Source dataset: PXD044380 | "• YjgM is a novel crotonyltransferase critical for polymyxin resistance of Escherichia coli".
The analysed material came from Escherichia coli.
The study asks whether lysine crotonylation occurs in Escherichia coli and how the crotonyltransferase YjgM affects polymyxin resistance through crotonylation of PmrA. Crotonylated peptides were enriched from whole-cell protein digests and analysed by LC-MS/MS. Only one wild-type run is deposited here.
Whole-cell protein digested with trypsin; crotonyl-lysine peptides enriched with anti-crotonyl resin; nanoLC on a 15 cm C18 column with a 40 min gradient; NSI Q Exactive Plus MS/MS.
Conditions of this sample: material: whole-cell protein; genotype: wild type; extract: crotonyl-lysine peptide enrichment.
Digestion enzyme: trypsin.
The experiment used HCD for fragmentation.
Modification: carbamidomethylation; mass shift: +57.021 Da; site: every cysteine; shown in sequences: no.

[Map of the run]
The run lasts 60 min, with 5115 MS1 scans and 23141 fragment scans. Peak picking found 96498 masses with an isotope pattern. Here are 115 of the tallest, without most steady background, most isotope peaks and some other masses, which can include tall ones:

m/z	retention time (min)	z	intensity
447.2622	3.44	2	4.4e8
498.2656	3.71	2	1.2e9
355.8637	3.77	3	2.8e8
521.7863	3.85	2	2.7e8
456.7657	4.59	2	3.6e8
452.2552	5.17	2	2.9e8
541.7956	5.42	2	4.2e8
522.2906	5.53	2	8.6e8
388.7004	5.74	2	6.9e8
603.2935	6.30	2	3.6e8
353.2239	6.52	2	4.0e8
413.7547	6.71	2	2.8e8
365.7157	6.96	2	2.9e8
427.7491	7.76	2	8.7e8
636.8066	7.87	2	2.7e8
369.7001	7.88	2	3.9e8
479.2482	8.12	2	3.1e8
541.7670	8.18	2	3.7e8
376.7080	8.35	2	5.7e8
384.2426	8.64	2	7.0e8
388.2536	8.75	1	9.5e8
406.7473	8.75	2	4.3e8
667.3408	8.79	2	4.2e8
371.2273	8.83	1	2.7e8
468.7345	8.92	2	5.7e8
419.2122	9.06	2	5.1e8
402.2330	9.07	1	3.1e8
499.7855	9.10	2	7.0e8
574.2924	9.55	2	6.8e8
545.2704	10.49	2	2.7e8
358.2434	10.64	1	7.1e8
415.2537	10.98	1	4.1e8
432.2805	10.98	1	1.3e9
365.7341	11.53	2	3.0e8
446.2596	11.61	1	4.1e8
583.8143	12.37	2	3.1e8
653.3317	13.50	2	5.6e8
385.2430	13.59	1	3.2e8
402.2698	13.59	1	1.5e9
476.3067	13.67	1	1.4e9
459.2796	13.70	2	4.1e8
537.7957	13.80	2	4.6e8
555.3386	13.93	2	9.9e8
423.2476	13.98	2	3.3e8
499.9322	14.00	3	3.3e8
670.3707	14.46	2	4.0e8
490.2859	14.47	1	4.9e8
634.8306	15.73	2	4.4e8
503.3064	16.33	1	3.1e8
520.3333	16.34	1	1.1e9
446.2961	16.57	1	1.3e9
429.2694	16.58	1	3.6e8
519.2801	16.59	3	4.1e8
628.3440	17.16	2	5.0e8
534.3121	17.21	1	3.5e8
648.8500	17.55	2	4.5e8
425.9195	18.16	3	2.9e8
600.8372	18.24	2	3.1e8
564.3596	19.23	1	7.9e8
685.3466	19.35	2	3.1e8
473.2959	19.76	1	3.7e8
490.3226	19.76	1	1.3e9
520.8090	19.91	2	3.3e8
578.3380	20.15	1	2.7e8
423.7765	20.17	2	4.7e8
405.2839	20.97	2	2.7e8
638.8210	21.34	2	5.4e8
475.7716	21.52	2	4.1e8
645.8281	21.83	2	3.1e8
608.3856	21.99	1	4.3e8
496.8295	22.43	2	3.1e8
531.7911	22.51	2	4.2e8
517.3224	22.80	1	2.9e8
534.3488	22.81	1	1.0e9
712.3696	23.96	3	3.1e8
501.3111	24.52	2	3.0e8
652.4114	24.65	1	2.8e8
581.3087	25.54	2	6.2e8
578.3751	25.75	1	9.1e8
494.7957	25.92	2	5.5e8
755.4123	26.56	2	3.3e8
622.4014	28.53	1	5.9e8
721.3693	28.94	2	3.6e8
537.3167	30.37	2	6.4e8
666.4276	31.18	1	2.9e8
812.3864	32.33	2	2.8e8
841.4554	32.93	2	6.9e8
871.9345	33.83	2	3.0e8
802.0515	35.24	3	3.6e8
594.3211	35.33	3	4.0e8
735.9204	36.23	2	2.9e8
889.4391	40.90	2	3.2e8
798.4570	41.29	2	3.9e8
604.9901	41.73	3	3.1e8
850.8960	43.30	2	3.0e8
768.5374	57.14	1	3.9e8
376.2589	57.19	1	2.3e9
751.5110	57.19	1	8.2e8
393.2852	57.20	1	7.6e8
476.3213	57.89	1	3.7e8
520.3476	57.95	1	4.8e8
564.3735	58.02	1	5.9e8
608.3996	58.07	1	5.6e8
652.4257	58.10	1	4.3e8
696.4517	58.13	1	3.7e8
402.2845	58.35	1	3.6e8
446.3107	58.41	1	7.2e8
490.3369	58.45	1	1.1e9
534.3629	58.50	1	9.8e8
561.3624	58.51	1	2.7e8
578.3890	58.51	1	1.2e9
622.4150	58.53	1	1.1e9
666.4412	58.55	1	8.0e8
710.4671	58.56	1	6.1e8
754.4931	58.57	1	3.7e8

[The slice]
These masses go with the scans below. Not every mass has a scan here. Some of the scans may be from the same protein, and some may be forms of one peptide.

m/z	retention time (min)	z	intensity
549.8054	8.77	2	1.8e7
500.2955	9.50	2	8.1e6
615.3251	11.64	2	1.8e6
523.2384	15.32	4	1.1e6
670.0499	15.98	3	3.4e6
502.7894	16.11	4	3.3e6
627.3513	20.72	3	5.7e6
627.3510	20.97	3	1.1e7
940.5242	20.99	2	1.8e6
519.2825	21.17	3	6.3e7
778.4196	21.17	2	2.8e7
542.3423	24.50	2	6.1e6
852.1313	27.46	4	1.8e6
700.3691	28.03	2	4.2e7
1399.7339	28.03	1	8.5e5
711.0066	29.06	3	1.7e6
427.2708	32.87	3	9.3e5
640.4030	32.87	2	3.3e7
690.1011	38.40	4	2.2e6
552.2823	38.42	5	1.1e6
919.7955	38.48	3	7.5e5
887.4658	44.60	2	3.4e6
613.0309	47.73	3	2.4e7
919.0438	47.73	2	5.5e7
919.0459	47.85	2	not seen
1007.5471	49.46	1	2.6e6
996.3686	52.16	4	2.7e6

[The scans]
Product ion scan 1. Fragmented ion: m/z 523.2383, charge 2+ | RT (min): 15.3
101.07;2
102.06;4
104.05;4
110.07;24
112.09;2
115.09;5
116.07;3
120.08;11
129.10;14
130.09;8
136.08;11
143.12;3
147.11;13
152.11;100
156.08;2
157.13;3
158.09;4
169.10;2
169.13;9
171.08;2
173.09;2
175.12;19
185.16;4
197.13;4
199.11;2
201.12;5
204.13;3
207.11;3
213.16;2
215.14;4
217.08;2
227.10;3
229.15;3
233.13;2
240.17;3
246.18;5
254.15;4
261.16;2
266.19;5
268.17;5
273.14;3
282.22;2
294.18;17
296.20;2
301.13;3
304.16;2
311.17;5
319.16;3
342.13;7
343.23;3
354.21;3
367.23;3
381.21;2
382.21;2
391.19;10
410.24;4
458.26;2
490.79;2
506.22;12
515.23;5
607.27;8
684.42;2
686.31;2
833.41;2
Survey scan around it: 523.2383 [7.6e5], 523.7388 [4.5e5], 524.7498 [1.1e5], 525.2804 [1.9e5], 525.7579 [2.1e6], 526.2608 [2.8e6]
Best hit: unassigned

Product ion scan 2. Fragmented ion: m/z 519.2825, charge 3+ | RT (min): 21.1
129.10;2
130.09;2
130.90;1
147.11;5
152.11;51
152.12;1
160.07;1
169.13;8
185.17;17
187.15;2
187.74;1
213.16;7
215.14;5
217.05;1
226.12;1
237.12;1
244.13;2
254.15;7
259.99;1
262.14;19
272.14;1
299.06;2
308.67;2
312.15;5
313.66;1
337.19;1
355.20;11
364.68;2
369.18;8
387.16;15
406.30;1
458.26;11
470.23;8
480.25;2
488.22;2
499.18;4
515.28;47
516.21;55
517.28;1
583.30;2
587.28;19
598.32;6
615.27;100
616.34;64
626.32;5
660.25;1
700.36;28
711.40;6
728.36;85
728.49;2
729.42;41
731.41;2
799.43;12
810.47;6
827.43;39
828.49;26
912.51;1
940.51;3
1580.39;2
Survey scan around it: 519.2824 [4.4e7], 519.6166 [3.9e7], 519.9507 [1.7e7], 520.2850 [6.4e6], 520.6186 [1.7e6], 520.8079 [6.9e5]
Best hit: RDDEVIVLTGK(+68.03)DK 99%
Explained peaks:
615.27	b5
728.36	b6
516.21	b4
515.28	y4
729.42	y6
827.43	b7
700.36	a6
828.49	y7
262.14	y2
587.28	a5
185.17	internal-VI-CO
387.16	b3
799.43	a7
355.20	internal-TGK(+68.03)
458.26	y3
470.23	internal-TGK(+68.03)D
254.15	internal-GK(+68.03)
213.16	internal-VI
711.40	y6-H2O
598.32	y5-H2O
810.47	y7-H2O
312.15	internal-K(+68.03)D
147.11	y1
215.14	internal-LT
499.18	b4-NH3
940.51	b8
129.10	y1-H2O
130.09	y1-NH3
364.68	b6²⁺
187.15	internal-LT-CO
244.13	y2-H2O
308.67	y5²⁺
272.14	b2
337.19	internal-TGK(+68.03)-H2O

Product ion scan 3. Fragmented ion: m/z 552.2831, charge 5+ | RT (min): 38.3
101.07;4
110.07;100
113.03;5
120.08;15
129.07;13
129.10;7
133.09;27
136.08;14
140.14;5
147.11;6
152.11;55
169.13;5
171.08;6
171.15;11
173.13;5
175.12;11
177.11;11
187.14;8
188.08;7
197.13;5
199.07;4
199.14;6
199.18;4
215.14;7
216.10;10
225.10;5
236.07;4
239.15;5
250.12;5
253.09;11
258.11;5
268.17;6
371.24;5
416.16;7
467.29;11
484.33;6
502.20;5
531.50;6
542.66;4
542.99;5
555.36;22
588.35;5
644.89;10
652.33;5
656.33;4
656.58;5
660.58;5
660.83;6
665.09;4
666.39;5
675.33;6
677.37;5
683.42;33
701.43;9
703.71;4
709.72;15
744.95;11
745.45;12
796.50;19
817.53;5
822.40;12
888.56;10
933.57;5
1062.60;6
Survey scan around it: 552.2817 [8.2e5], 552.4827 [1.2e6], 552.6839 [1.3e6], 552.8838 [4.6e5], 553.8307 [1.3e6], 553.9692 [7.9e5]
Best hit: TNYDHPSAMDHSLLLEHLQALK(+68.03)R 99%
Explained peaks:
110.07	imm. H
683.42	y5
555.36	y4
796.50	y6
709.72	y18³⁺
136.08	imm. Y
745.45	y12²⁺ iso1
175.12	y1
467.29	y7²⁺
744.95	y12²⁺
253.09	internal-DH
644.89	y10²⁺
216.10	b2
701.43	y11²⁺
416.16	internal-YDH
484.33	y3
1062.60	y8
371.24	y2
225.10	internal-HS
588.35	y9²⁺
933.57	y7
677.37	y17³⁺
502.20	internal-PSAMD
666.39	y5-NH3
101.07	imm. Q
542.66	y13³⁺
199.07	b2-NH3

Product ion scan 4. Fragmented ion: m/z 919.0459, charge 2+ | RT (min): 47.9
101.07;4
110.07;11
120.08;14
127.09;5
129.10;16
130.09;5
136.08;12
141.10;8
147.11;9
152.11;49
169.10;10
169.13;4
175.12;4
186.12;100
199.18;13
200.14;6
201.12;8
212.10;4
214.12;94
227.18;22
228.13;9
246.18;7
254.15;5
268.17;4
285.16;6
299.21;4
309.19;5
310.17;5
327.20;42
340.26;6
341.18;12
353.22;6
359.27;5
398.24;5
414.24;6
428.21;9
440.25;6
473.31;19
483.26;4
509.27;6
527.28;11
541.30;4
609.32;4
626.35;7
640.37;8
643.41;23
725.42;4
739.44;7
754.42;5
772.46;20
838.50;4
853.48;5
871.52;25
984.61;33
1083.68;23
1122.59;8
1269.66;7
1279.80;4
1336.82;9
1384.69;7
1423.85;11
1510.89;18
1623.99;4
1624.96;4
Best hit: NVLSSGK(+68.03)VIVEGINLVK 99%
Explained peaks:
186.12	a2
214.12	b2
327.20	b3
984.61	y9
871.52	y8
643.41	y6
1083.68	y10
772.46	y7
473.31	y4
1510.89	y14
129.10	y1-H2O
341.18	internal-SGK(+68.03)
1423.85	y13
1336.82	y12
428.21	internal-SSGK(+68.03)
228.13	internal-IN
147.11	y1
201.12	internal-LS
246.18	y2
626.35	b12²⁺
440.25	internal-SGK(+68.03)V
285.16	internal-GIN
200.14	internal-IN-CO
353.22	internal-GK(+68.03)V
398.24	internal-GINL
309.19	b3-H2O
254.15	internal-GK(+68.03)
310.17	b3-NH3
359.27	y3
853.48	b8
130.09	y1-NH3
1279.80	y11
299.21	a3
483.26	b5-H2O

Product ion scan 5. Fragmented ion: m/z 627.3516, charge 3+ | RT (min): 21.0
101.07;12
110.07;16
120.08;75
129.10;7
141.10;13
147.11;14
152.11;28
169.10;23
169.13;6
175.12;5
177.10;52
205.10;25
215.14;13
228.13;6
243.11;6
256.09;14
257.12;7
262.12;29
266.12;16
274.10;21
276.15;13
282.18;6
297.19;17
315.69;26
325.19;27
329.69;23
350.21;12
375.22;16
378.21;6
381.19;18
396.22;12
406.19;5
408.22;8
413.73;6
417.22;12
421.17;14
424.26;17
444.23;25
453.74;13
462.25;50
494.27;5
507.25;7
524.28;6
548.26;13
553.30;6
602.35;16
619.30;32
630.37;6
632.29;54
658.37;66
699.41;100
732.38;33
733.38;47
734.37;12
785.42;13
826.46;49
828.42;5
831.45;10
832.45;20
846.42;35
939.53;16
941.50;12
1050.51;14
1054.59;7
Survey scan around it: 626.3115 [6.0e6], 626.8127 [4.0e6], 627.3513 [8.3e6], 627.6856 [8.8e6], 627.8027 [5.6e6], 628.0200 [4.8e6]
Best hit: HQK(+68.03)PVPALNQPGGIVEK 99%
Explained peaks:
699.41	y7
658.37	b5
462.25	b3
826.46	b7
325.19	internal-PGGI
444.23	b3-H2O
329.69	b5²⁺
424.26	internal-PGGIV
110.07	imm. H
602.35	y6
939.53	b8
375.22	y3
266.12	b2
147.11	y1
276.15	y2
350.21	y7²⁺
396.22	internal-PALN
101.07	imm. Q
941.50	y9
129.10	y1-H2O
1054.59	y10
553.30	internal-PGGIVE
282.18	internal-PAL
413.73	b7²⁺
228.13	internal-GGI
524.28	internal-PALNQ
378.21	b6²⁺
Further peaks fit a co-eluting peptide: GFGFITPEDGSK (2+), giving b2 205.10, b3 262.12, y4 406.19, y6 632.29, y8 846.42, y10 1050.51

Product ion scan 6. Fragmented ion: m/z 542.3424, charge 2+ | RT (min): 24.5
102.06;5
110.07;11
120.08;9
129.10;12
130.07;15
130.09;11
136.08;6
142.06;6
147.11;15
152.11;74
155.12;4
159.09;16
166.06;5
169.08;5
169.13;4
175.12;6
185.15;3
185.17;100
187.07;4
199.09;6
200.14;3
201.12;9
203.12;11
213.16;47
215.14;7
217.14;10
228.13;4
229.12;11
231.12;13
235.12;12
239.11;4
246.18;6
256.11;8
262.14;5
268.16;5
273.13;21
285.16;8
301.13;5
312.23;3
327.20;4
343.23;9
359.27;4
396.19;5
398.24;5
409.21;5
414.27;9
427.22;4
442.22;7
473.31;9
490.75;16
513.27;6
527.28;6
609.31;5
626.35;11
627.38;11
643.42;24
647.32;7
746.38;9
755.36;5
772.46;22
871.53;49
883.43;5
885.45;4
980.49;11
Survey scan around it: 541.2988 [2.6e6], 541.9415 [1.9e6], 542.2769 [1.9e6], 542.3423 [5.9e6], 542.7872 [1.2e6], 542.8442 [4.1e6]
Compared with scan 4, the neutral mass is about 753.41 Da lighter. Shared peaks include that scan's y1, y2, y3, y4, y6, y7 and y8.
Best hit: VIVEGINLVK 98%
Explained peaks:
185.17	a2
871.53	y8
213.16	b2
643.42	y6
772.46	y7
147.11	y1
129.10	y1-H2O
130.09	y1-NH3
473.31	y4
246.18	y2
398.24	internal-GINL
102.06	imm. E
327.20	internal-NLV
359.27	y3
312.23	b3

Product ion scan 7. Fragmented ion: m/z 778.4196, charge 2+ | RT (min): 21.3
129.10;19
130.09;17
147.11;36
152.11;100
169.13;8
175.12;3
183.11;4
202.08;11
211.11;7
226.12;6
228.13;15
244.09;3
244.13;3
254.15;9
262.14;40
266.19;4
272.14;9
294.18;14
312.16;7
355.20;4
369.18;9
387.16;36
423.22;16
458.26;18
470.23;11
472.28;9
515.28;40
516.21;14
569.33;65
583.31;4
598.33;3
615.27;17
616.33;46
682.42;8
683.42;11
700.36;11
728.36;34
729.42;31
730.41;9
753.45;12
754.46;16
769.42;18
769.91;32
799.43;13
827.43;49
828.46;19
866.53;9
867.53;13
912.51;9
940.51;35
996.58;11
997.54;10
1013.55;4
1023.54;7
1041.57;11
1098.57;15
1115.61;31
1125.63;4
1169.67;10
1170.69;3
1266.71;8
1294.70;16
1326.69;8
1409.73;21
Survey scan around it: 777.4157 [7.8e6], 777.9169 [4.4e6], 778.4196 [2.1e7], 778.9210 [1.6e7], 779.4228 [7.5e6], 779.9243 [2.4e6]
The same neutral mass as scan 2, at another charge and at about the same time. The peaks in common include that scan's b6, b7, b8, y1, y2, y3, y4 and y6.
Best hit: RDDEVIVLTGK(+68.03)DK 99%
Explained peaks:
827.43	b7
616.33	y5
515.28	y4
262.14	y2
387.16	b3
147.11	y1
940.51	b8
728.36	b6
769.91	parent-NH3²⁺
729.42	y6
1409.73	b12
129.10	y1-H2O
769.42	parent-H2O²⁺
458.26	y3
130.09	y1-NH3
615.27	b5
1294.70	b11
1098.57	b10
516.21	b4
799.43	a7
1041.57	b9
700.36	y12²⁺
470.23	internal-TGK(+68.03)D
1169.67	y10
272.14	b2
912.51	a8
369.18	internal-GK(+68.03)D
254.15	internal-GK(+68.03)
1266.71	y11-H2O
1023.54	b9-H2O
312.16	internal-K(+68.03)D
355.20	internal-TGK(+68.03)
598.33	y5-H2O
244.13	y2-H2O

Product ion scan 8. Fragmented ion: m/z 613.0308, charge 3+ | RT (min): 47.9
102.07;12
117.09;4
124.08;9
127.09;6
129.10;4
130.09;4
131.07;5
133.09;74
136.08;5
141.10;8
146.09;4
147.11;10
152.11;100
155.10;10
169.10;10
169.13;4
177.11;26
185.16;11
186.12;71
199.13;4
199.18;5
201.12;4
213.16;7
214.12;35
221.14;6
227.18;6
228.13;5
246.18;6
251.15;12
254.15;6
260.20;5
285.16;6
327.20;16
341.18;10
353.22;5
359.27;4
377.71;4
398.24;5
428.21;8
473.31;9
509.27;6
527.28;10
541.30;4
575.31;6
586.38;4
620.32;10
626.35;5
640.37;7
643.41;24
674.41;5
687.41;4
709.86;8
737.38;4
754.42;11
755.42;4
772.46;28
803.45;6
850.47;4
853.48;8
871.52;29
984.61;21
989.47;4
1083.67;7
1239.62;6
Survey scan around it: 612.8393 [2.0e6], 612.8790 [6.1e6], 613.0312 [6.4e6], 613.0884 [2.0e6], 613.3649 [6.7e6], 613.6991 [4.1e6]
The same neutral mass as scan 4, at another charge and at about the same time. Shared peaks include that scan's y2, y3, y4, y6, y7, y8, y9 and y10.
Best hit: NVLSSGK(+68.03)VIVEGINLVK 99%
Explained peaks:
186.12	a2
214.12	b2
871.52	y8
772.46	y7
643.41	y6
984.61	y9
327.20	b3
341.18	internal-SGK(+68.03)
147.11	y1
473.31	y4
428.21	internal-SSGK(+68.03)
853.48	b8
1083.67	y10
246.18	y2
285.16	internal-GIN
626.35	b12²⁺
398.24	internal-GINL
353.22	internal-GK(+68.03)V
737.38	b7-NH3
377.71	b7²⁺
130.09	y1-NH3
129.10	y1-H2O
359.27	y3

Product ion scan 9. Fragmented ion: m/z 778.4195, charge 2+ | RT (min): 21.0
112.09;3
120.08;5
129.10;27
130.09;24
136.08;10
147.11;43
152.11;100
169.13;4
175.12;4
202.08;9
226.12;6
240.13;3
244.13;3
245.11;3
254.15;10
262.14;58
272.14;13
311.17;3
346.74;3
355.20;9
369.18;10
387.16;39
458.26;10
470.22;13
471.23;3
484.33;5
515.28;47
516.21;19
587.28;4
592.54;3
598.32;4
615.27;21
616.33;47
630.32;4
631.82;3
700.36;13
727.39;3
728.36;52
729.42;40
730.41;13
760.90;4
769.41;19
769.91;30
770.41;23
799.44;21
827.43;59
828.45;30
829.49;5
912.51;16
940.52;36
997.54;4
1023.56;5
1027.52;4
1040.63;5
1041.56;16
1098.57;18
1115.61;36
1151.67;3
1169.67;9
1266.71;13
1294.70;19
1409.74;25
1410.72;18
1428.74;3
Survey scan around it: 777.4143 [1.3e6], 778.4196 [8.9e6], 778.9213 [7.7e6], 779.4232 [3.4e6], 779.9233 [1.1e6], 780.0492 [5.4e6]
Same precursor as scan 7 and at about the same time. Shared peaks include that scan's y1, y2, y3, y4, y5, y6, y10 and y12²⁺.
Best hit: RDDEVIVLTGK(+68.03)DK 99%
Explained peaks:
827.43	b7
262.14	y2
728.36	b6
616.33	y5
515.28	y4
147.11	y1
729.42	y6
387.16	b3
940.52	b8
769.91	parent-NH3²⁺
129.10	y1-H2O
1409.74	b12
130.09	y1-NH3
615.27	b5
799.44	a7
516.21	b4
1294.70	b11
769.41	parent-H2O²⁺
1098.57	b10
912.51	a8
1041.56	b9
470.22	internal-TGK(+68.03)D
1266.71	y11-H2O
272.14	b2
700.36	y12²⁺
254.15	internal-GK(+68.03)
369.18	internal-GK(+68.03)D
458.26	y3
355.20	internal-TGK(+68.03)
1169.67	y10
1023.56	b9-H2O
1040.63	y9
587.28	a5
598.32	y5-H2O
244.13	y2-H2O
112.09	imm. R-NH3
1151.67	y10-H2O
245.11	y2-NH3

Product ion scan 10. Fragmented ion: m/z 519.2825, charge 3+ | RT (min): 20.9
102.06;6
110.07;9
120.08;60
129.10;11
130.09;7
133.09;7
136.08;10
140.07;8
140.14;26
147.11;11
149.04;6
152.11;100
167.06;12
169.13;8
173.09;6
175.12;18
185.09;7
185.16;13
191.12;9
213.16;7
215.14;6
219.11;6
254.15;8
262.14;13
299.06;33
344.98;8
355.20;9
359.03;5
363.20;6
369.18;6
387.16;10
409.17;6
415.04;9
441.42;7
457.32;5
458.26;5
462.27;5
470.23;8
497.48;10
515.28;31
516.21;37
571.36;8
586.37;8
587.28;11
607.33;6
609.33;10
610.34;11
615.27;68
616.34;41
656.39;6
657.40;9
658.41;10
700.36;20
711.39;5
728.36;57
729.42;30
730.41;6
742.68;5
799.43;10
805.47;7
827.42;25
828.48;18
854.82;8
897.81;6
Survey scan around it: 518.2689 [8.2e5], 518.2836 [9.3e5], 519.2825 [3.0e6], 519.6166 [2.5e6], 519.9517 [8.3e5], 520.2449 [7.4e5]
The same precursor as scan 2 and at about the same time. The peaks in common include scan 2's b6, b7, y1, y2, y3, y4, y6 and y7.
Best hit: RDDEVIVLTGK(+68.03)DK 99%
Explained peaks:
615.27	b5
728.36	b6
516.21	b4
515.28	y4
729.42	y6
827.42	b7
700.36	y12²⁺
828.48	y7
262.14	y2
147.11	y1
587.28	a5
129.10	y1-H2O
387.16	b3
799.43	a7
355.20	internal-TGK(+68.03)
470.23	internal-TGK(+68.03)D
130.09	y1-NH3
102.06	imm. E
369.18	internal-GK(+68.03)D
458.26	y3
711.39	y6-H2O

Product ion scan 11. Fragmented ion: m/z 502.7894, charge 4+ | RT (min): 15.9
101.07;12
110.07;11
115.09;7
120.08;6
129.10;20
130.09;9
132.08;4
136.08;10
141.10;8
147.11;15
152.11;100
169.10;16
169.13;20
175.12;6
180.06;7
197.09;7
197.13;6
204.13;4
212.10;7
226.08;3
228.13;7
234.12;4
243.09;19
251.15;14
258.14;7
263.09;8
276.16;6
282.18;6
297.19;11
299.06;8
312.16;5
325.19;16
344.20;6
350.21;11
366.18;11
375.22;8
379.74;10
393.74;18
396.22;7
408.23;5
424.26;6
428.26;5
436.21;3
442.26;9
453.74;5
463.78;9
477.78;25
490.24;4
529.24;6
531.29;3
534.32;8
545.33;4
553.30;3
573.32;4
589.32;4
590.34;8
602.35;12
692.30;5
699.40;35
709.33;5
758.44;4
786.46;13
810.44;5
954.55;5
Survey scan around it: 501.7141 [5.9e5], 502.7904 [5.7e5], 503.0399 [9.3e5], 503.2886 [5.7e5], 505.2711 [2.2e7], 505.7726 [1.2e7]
Against scan 5, this peptide measures about 128.10 Da heavier. Recurring here: that scan's y1, y2, y3, y6, y7 and y7²⁺. Shifted by that mass, divided by the ion's charge: that scan's b3 to 590.34 (b4 here), b5 to 786.46 (b6 here), b5²⁺ to 393.74 (b6²⁺ here), b6²⁺ to 442.26 (b7²⁺ here), b7 to 954.55 (b8 here).
Best hit: K(+68.03)HQKPVPALNQPGGIVEK 60%; alternatively KHQK(+68.03)PVPALNQPGGIVEK 40%
The site of the modification is ambiguous.
Explained peaks, assuming the first:
699.40	y7
477.78	b8²⁺
169.13	a1
129.10	y1-H2O
393.74	b6²⁺
325.19	internal-PGGI
147.11	y1
786.46	b6
602.35	y6
101.07	imm. Q
350.21	y7²⁺
110.07	imm. H
130.09	y1-NH3
442.26	b7²⁺
590.34	b4
375.22	y3
534.32	b9²⁺
212.10	internal-PGG
228.13	internal-GGI
258.14	y2-H2O
344.20	b5²⁺
276.16	y2
282.18	internal-PAL
424.26	internal-PGGIV
954.55	b8
810.44	y8-NH3
573.32	b4-NH3
545.33	y5
553.30	internal-PGGIVE

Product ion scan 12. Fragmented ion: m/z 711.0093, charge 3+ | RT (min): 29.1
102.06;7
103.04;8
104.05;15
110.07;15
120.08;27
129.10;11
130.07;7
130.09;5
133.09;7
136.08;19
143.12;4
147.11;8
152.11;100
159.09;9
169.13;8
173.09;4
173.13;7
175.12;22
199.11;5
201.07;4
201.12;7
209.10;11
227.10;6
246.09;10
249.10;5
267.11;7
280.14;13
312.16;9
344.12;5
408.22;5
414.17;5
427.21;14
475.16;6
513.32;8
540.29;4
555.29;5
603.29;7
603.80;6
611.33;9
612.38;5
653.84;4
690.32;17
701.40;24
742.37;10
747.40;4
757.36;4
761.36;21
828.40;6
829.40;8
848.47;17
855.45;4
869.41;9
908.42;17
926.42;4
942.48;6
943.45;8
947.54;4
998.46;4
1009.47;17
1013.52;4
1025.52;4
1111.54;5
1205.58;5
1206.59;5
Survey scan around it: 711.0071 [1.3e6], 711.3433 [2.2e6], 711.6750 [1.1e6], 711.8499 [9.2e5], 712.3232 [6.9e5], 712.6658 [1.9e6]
Best hit: AHAFPWSEK(+68.03)TFASNQGER 90%
Explained peaks:
120.08	imm. F
175.12	y1
761.36	y7
1009.47	y9
908.42	y8
690.32	y6
110.07	imm. H
427.21	b4
280.14	b3
209.10	b2
159.09	imm. W
102.06	imm. E
603.29	y5
926.42	b8

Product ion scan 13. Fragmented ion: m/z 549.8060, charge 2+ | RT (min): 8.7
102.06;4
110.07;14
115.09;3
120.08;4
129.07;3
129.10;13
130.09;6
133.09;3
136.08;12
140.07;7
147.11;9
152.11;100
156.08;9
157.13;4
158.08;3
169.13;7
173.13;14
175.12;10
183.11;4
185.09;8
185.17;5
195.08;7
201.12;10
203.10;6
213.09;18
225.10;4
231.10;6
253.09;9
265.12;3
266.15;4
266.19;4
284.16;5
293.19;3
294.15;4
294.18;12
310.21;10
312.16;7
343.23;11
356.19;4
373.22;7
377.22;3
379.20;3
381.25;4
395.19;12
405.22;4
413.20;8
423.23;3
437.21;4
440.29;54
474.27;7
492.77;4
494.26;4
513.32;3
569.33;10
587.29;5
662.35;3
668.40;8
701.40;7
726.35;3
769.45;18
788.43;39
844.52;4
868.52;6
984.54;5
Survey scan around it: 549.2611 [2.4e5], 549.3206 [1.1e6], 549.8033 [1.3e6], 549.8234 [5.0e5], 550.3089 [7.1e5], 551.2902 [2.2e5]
Best hit: ETVTVEPK(+68.03)K 99%
Explained peaks:
440.29	y3
213.09	b2-H2O
769.45	y6
129.10	y1-H2O
343.23	y2
569.33	y4
147.11	y1
668.40	y5
413.20	b4-H2O
312.16	b3-H2O
231.10	b2
203.10	a2
868.52	y7
130.09	y1-NH3
405.22	internal-EPK(+68.03)-H2O
102.06	a1
423.23	internal-EPK(+68.03)

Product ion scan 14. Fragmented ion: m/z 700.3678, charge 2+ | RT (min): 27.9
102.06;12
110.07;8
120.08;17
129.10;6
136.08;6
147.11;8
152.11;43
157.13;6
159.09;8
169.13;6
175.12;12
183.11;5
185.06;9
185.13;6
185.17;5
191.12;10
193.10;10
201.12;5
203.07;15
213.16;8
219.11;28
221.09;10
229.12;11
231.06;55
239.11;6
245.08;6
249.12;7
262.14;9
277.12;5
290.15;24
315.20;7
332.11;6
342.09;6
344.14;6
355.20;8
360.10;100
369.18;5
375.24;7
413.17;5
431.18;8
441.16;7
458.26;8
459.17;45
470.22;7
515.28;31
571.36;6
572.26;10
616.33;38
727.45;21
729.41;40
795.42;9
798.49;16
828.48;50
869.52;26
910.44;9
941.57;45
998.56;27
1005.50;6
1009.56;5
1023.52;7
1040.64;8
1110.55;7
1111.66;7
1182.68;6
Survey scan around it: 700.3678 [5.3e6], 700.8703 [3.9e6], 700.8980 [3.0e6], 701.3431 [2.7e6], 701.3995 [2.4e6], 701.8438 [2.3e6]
Against scan 9, this peptide measures about 156.10 Da lighter. Recurring here: that scan's y1, y2, y3, y4, y5, y6 and y9. Moved by the same mass: scan 9's b3 to 231.06 (b2 here), b4 to 360.10 (b3 here), b5 to 459.17 (b4 here), b6 to 572.26 (b5 here).
Best hit: DDEVIVLTGK(+68.03)DK 99%
Explained peaks:
360.10	b3
231.06	b2
828.48	y7
459.17	b4
941.57	y8
729.41	y6
616.33	y5
515.28	y4
203.07	a2
102.06	imm. E
229.12	internal-EV
572.26	b5
262.14	y2
458.26	y3
1040.64	y9
147.11	y1
213.16	internal-VI
431.18	a4
355.20	internal-TGK(+68.03)
470.22	internal-TGK(+68.03)D
441.16	b4-H2O
129.10	y1-H2O
342.09	b3-H2O
344.14	internal-DEV
332.11	a3
245.08	internal-DE
369.18	internal-GK(+68.03)D
201.12	internal-EV-CO
185.17	internal-VI-CO

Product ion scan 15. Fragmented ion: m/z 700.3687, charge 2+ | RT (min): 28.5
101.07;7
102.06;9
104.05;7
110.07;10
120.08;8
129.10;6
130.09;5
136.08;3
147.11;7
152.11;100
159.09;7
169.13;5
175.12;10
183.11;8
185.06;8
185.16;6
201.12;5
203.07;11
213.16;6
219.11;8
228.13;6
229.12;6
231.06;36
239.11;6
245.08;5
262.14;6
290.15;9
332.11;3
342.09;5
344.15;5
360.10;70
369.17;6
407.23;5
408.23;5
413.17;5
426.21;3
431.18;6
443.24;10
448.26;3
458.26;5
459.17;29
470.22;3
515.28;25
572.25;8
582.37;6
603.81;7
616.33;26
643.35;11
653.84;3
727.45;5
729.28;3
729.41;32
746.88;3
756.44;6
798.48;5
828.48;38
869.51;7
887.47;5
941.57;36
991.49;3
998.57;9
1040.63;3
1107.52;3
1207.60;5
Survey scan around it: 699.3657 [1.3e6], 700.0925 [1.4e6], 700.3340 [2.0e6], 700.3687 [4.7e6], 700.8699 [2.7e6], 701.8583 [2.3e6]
The same precursor as scan 14. Shared peaks include that scan's y2, y3, y4, y5, y6, y7, y8 and y9.
Best hit: DDEVIVLTGK(+68.03)DK 99%
Explained peaks:
360.10	b3
828.48	y7
231.06	b2
941.57	y8
729.41	y6
459.17	b4
616.33	y5
515.28	y4
203.07	a2
102.06	imm. E
572.25	b5
147.11	y1
213.16	internal-VI
431.18	a4
229.12	internal-EV
185.16	internal-VI-CO
129.10	y1-H2O
262.14	y2
369.17	internal-GK(+68.03)D
458.26	y3
245.08	internal-DE
130.09	y1-NH3
344.15	internal-DEV
342.09	b3-H2O
201.12	internal-EV-CO
332.11	a3
1040.63	y9
470.22	internal-TGK(+68.03)D

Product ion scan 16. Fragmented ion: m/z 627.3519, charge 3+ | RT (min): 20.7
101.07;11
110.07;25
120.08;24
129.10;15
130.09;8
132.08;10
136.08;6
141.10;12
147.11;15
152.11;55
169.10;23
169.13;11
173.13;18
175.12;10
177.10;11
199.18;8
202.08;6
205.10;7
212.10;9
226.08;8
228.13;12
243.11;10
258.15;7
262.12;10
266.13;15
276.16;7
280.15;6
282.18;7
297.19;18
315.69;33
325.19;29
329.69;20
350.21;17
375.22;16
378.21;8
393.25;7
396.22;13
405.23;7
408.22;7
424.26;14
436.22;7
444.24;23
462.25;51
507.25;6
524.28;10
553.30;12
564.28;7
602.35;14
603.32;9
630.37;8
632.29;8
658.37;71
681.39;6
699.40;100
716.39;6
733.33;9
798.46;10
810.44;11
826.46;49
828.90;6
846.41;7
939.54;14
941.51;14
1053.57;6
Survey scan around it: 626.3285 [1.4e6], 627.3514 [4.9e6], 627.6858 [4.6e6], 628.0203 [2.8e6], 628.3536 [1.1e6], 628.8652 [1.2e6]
Same precursor as scan 5 and at about the same time. Shared peaks include that scan's b8, y1, y2, y3, y6, y7, y7²⁺ and y9.
Best hit: HQK(+68.03)PVPALNQPGGIVEK 99%
Explained peaks:
699.40	y7
658.37	b5
462.25	b3
826.46	b7
325.19	internal-QK(+68.03)
110.07	imm. H
444.24	b3-H2O
169.10	internal-PA
329.69	b5²⁺
297.19	internal-QK(+68.03)-CO
350.21	y7²⁺
375.22	y3
129.10	y1-H2O
266.13	b2
147.11	y1
939.54	b8
941.51	y9
424.26	internal-PGGIV
602.35	y6
228.13	internal-LN
141.10	internal-PA-CO
553.30	internal-PGGIVE
101.07	imm. Q
810.44	y8-NH3
798.46	a7
524.28	internal-PALNQ
212.10	internal-PGG
378.21	b6²⁺
130.09	y1-NH3
276.16	y2
258.15	y2-H2O
282.18	internal-PAL
405.23	y8-H2O²⁺
393.25	internal-K(+68.03)PV
280.15	b4²⁺
681.39	y7-H2O

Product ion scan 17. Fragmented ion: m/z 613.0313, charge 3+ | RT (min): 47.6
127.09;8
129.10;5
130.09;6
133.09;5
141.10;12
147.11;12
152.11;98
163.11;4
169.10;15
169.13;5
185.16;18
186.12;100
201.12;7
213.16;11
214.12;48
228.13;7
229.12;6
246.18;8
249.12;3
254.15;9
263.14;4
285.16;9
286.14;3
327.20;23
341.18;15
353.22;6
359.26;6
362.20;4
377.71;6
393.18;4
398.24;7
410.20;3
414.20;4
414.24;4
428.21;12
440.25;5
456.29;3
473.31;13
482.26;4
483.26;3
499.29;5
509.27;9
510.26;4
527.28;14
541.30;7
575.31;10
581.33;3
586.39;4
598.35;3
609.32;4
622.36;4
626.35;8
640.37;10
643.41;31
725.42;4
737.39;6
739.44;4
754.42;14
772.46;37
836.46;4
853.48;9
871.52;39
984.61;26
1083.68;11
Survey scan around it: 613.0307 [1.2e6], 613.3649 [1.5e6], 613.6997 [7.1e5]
The same precursor as scan 8 and at about the same time. Shared peaks include that scan's y2, y3, y4, y6, y7, y8, y9 and y10.
Best hit: NVLSSGK(+68.03)VIVEGINLVK 99%
Explained peaks:
186.12	a2
214.12	b2
871.52	y8
772.46	y7
643.41	y6
984.61	y9
327.20	b3
185.16	internal-VL-CO
341.18	internal-SGK(+68.03)
473.31	y4
428.21	internal-SSGK(+68.03)
147.11	y1
213.16	internal-VL
1083.68	y10
254.15	internal-GK(+68.03)
285.16	internal-GIN
853.48	b8
246.18	y2
626.35	b12²⁺
201.12	internal-LS
228.13	internal-IN
398.24	internal-GINL
353.22	internal-GK(+68.03)V
130.09	y1-NH3
359.26	y3
377.71	b7²⁺
229.12	internal-VE
737.39	b7-NH3
129.10	y1-H2O
440.25	internal-SGK(+68.03)V
836.46	b8-NH3
414.24	b4
586.39	y5
414.20	internal-EGIN
483.26	b5-H2O
286.14	internal-VEG
456.29	y4-NH3

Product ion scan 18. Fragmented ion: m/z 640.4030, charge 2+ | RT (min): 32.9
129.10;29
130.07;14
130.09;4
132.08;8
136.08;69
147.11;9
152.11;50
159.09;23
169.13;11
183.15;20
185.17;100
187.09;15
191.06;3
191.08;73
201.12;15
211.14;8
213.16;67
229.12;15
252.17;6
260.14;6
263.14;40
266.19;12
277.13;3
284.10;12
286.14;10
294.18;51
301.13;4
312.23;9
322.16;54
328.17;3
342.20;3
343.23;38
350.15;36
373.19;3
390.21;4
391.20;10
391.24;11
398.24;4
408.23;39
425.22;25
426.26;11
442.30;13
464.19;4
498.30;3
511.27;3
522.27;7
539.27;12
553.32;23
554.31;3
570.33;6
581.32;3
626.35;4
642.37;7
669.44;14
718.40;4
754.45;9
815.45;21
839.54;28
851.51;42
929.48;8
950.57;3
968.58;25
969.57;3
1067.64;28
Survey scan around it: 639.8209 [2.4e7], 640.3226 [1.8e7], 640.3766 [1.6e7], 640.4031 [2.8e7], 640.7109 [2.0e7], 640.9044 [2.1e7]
Compared with scan 6, the neutral mass is about 196.12 Da heavier. Recurring here: scan 6's b2, b3 and y1. Moved by the same mass: scan 6's y2 to 442.30 (y3 here), y4 to 669.44 (y5 here), y6 to 839.54 (y7 here), y7 to 968.58 (y8 here), y8 to 1067.64 (y9 here).
Best hit: VIVEGINLVK(+68.03)K 99%
Explained peaks:
185.17	a2
213.16	b2
343.23	y2
129.10	y1-H2O
1067.64	y9
839.54	y7
968.58	y8
669.44	y5
442.30	y3
286.14	internal-VEG
312.23	b3
147.11	y1
398.24	internal-GINL
130.09	y1-NH3
950.57	y8-H2O
342.20	internal-IVE
498.30	b5

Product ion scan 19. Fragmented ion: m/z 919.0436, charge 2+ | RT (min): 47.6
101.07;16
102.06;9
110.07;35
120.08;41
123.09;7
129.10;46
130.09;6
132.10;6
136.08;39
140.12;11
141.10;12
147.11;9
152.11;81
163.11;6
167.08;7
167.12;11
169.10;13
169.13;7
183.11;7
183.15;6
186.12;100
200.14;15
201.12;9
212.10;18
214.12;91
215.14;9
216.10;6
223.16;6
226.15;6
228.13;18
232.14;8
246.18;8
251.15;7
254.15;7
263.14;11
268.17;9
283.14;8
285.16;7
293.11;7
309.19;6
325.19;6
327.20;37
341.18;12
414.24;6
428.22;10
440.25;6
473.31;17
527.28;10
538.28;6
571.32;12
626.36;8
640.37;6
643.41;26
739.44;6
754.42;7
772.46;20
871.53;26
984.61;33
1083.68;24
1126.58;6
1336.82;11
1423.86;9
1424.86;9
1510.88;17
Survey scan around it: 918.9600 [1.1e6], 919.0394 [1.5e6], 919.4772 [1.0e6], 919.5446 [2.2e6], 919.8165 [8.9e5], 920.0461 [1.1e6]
The same neutral mass as scan 17, in a different charge state and at about the same time. Recurring here: that scan's y1, y2, y4, y6, y7, y8, y9 and y10.
Best hit: NVLSSGK(+68.03)VIVEGINLVK 99%
Explained peaks:
186.12	a2
214.12	b2
129.10	y1-H2O
327.20	b3
984.61	y9
643.41	y6
871.53	y8
1083.68	y10
772.46	y7
228.13	internal-IN
1510.88	y14
473.31	y4
200.14	internal-IN-CO
341.18	internal-SGK(+68.03)
1336.82	y12
428.22	internal-SSGK(+68.03)
1424.86	y13 iso1
147.11	y1
201.12	internal-LS
102.06	imm. E
1423.86	y13
246.18	y2
626.36	b12²⁺
254.15	internal-GK(+68.03)
183.11	internal-LS-H2O
754.42	b7
285.16	internal-GIN
226.15	internal-GK(+68.03)-CO
414.24	b4
130.09	y1-NH3
440.25	internal-SGK(+68.03)V
309.19	b3-H2O

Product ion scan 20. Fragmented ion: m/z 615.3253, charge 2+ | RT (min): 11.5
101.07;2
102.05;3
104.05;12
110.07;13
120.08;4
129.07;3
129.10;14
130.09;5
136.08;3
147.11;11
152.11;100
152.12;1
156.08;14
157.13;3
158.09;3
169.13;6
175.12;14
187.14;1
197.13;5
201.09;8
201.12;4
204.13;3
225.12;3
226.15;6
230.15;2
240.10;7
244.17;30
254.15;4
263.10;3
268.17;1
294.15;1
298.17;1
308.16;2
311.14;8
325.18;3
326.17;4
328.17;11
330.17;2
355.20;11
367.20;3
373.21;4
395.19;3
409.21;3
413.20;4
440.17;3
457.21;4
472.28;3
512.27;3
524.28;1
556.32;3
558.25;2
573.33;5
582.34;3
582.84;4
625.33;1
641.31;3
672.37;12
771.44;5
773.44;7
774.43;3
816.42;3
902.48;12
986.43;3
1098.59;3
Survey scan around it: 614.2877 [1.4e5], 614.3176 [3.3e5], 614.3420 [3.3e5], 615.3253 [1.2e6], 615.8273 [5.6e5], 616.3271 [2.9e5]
Best hit: MK(+68.03)ETVTVEPK 99%
Explained peaks:
244.17	y2
129.10	y1-H2O
902.48	y8
104.05	imm. M
147.11	y1
355.20	y3-H2O
328.17	b2
311.14	b2-NH3
773.44	y7
226.15	y2-H2O
573.33	y5
130.09	y1-NH3
457.21	b3
326.17	internal-VEP
373.21	y3
472.28	y4
102.05	imm. E
1098.59	y9
308.16	internal-VEP-H2O
558.25	b4
330.17	internal-ETV

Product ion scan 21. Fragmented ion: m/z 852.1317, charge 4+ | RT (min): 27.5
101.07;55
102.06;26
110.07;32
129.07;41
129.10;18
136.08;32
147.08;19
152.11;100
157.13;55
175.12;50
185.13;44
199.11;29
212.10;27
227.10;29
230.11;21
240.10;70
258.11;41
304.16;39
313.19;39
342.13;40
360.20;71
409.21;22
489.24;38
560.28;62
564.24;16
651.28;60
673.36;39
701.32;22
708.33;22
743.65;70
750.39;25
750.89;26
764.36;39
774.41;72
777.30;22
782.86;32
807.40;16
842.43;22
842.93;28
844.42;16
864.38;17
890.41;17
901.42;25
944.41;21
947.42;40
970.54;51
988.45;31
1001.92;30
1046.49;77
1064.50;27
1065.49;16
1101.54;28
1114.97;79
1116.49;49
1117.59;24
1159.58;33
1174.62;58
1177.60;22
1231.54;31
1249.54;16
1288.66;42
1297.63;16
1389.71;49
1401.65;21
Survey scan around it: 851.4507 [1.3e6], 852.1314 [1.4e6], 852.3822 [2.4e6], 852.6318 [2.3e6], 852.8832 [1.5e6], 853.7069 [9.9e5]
Best hit: EQVGDEHIGVIPEDCYYK(+42.01)DQSHLSMEER 90%
Explained peaks:
1114.97	y17²⁺
1046.49	b10-H2O
240.10	b2-H2O
743.65	y17³⁺
651.28	y5
101.07	imm. Q
175.12	y1
258.11	b2
947.42	b9-H2O
342.13	internal-PED
304.16	y2
764.36	y6
1159.58	b11-H2O
110.07	imm. H
782.86	y12²⁺
136.08	imm. Y
988.45	y8
1231.54	y10
1001.92	y15²⁺
227.10	internal-PE
199.11	internal-PE-CO
1064.50	b10
102.06	a1
901.42	y7
701.32	y11²⁺
1177.60	b11
1401.65	y11
944.41	y14²⁺
230.11	a2
890.41	b8-H2O
864.38	y13²⁺
564.24	y4
1249.54	y20²⁺

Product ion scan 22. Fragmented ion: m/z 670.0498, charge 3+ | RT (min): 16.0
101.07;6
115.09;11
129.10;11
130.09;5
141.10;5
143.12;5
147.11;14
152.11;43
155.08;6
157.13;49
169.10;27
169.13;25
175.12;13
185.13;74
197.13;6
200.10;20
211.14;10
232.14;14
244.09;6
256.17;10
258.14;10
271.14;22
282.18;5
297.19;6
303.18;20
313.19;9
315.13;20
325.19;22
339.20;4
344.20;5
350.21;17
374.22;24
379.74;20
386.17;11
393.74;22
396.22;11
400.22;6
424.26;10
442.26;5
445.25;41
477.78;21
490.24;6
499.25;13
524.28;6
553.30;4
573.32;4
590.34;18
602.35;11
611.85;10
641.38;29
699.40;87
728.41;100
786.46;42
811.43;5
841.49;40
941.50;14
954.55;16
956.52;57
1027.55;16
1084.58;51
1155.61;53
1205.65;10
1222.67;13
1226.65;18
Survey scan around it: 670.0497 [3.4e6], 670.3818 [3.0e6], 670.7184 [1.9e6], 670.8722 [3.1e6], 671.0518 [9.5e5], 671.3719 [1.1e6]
Relative to scan 16, this peptide measures about 128.09 Da heavier. Shared peaks include that scan's y1, y6, y7, y7²⁺ and y9. Shifted by that mass, divided by the ion's charge: that scan's b3 to 590.34 (b4 here), b4²⁺ to 344.20 (b5²⁺ here), b5 to 786.46 (b6 here), b5²⁺ to 393.74 (b6²⁺ here), b6²⁺ to 442.26 (b7²⁺ here).
Best hit: K(+68.03)HQKPVPALNQPGGIVEK 80%; alternatively KHQK(+68.03)PVPALNQPGGIVEK 20%
The site of the modification is ambiguous.
Explained peaks, assuming the first:
699.40	y7
786.46	b6
169.13	a1
325.19	internal-PGGI
393.74	b6²⁺
477.78	b8²⁺
590.34	b4
350.21	y7²⁺
954.55	b8
147.11	y1
941.50	y9
1222.67	y12
602.35	y6
396.22	internal-PALN
129.10	y1-H2O
1205.65	y12-NH3
424.26	internal-PGGIV
258.14	y2-H2O
611.85	y12²⁺
101.07	imm. Q
524.28	internal-PALNQ
130.09	y1-NH3
282.18	internal-PAL
442.26	b7²⁺
344.20	b5²⁺
553.30	internal-PGGIVE
573.32	b4-NH3

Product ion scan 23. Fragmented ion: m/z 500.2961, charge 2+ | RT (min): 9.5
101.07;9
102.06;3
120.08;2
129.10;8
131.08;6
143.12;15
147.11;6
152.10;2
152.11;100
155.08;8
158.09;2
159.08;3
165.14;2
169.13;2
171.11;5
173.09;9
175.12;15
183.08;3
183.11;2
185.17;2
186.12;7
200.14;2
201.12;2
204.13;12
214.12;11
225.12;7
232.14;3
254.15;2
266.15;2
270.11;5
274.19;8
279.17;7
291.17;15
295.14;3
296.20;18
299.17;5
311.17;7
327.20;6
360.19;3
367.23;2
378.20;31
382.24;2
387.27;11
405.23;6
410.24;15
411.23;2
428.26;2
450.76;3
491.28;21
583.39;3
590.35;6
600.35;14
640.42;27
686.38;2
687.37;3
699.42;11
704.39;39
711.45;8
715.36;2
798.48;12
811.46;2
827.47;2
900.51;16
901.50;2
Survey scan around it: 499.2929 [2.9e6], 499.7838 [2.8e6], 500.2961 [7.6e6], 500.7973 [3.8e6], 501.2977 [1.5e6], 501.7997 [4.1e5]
Best hit: VK(+68.03)NVLSSGK 99%
Explained peaks:
704.39	y7
378.20	y4
491.28	y5
296.20	b2
900.51	y8
410.24	b3
291.17	y3
204.13	y2
129.10	y1-H2O
279.17	b2-NH3
186.12	y2-H2O
147.11	y1
327.20	internal-NVL
590.35	y6
687.37	y7-NH3
450.76	y8²⁺
360.19	y4-H2O
686.38	y7-H2O
382.24	a3

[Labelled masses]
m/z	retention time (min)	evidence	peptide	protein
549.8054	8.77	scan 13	ETVTVEPK(+68.03)K	udk
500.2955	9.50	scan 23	VK(+68.03)NVLSSGK	rplX
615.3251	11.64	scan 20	MK(+68.03)ETVTVEPK	udk
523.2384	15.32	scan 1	unknown	-
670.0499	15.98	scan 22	K(+68.03)HQKPVPALNQPGGIVEK (site uncertain)	rplX
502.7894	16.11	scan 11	K(+68.03)HQKPVPALNQPGGIVEK (site uncertain)	rplX
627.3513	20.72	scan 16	HQK(+68.03)PVPALNQPGGIVEK	rplX
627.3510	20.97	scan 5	HQK(+68.03)PVPALNQPGGIVEK	rplX
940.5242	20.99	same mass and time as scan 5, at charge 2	HQK(+68.03)PVPALNQPGGIVEK	rplX
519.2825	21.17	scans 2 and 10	RDDEVIVLTGK(+68.03)DK	rplX
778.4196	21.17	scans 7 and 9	RDDEVIVLTGK(+68.03)DK	rplX
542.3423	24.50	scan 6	VIVEGINLVK	rplX
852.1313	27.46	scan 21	EQVGDEHIGVIPEDCYYK(+42.01)DQSHLSMEER	udk
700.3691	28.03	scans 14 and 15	DDEVIVLTGK(+68.03)DK	rplX
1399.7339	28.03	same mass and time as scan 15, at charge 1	DDEVIVLTGK(+68.03)DK	rplX
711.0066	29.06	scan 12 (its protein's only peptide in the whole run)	AHAFPWSEK(+68.03)TFASNQGER	rimI (rests on one peptide)
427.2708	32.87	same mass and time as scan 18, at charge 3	VIVEGINLVK(+68.03)K	rplX
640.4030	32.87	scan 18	VIVEGINLVK(+68.03)K	rplX
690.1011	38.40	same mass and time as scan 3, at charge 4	TNYDHPSAMDHSLLLEHLQALK(+68.03)R	udk
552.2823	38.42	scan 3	TNYDHPSAMDHSLLLEHLQALK(+68.03)R	udk
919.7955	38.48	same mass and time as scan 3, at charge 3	TNYDHPSAMDHSLLLEHLQALK(+68.03)R	udk
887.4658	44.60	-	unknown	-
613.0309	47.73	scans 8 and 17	NVLSSGK(+68.03)VIVEGINLVK	rplX
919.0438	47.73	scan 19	NVLSSGK(+68.03)VIVEGINLVK	rplX
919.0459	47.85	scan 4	NVLSSGK(+68.03)VIVEGINLVK	rplX
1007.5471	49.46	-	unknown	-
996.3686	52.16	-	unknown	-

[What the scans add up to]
- Scans 2, 4, 5, 6, 7, 8, 9, 10, 11, 14, 15, 16, 17, 18, 19, 22 and 23: 8 peptides of Large ribosomal subunit protein uL24 (rplX, P60625). These scans cover residues 7-19 and 25-61 of its 104 residues.
- Scans 3, 13, 20 and 21: 4 peptides of Uridine kinase (udk, P0A8F6). These scans cover residues 34-61, 64-86 and 103-113 of its 213 residues.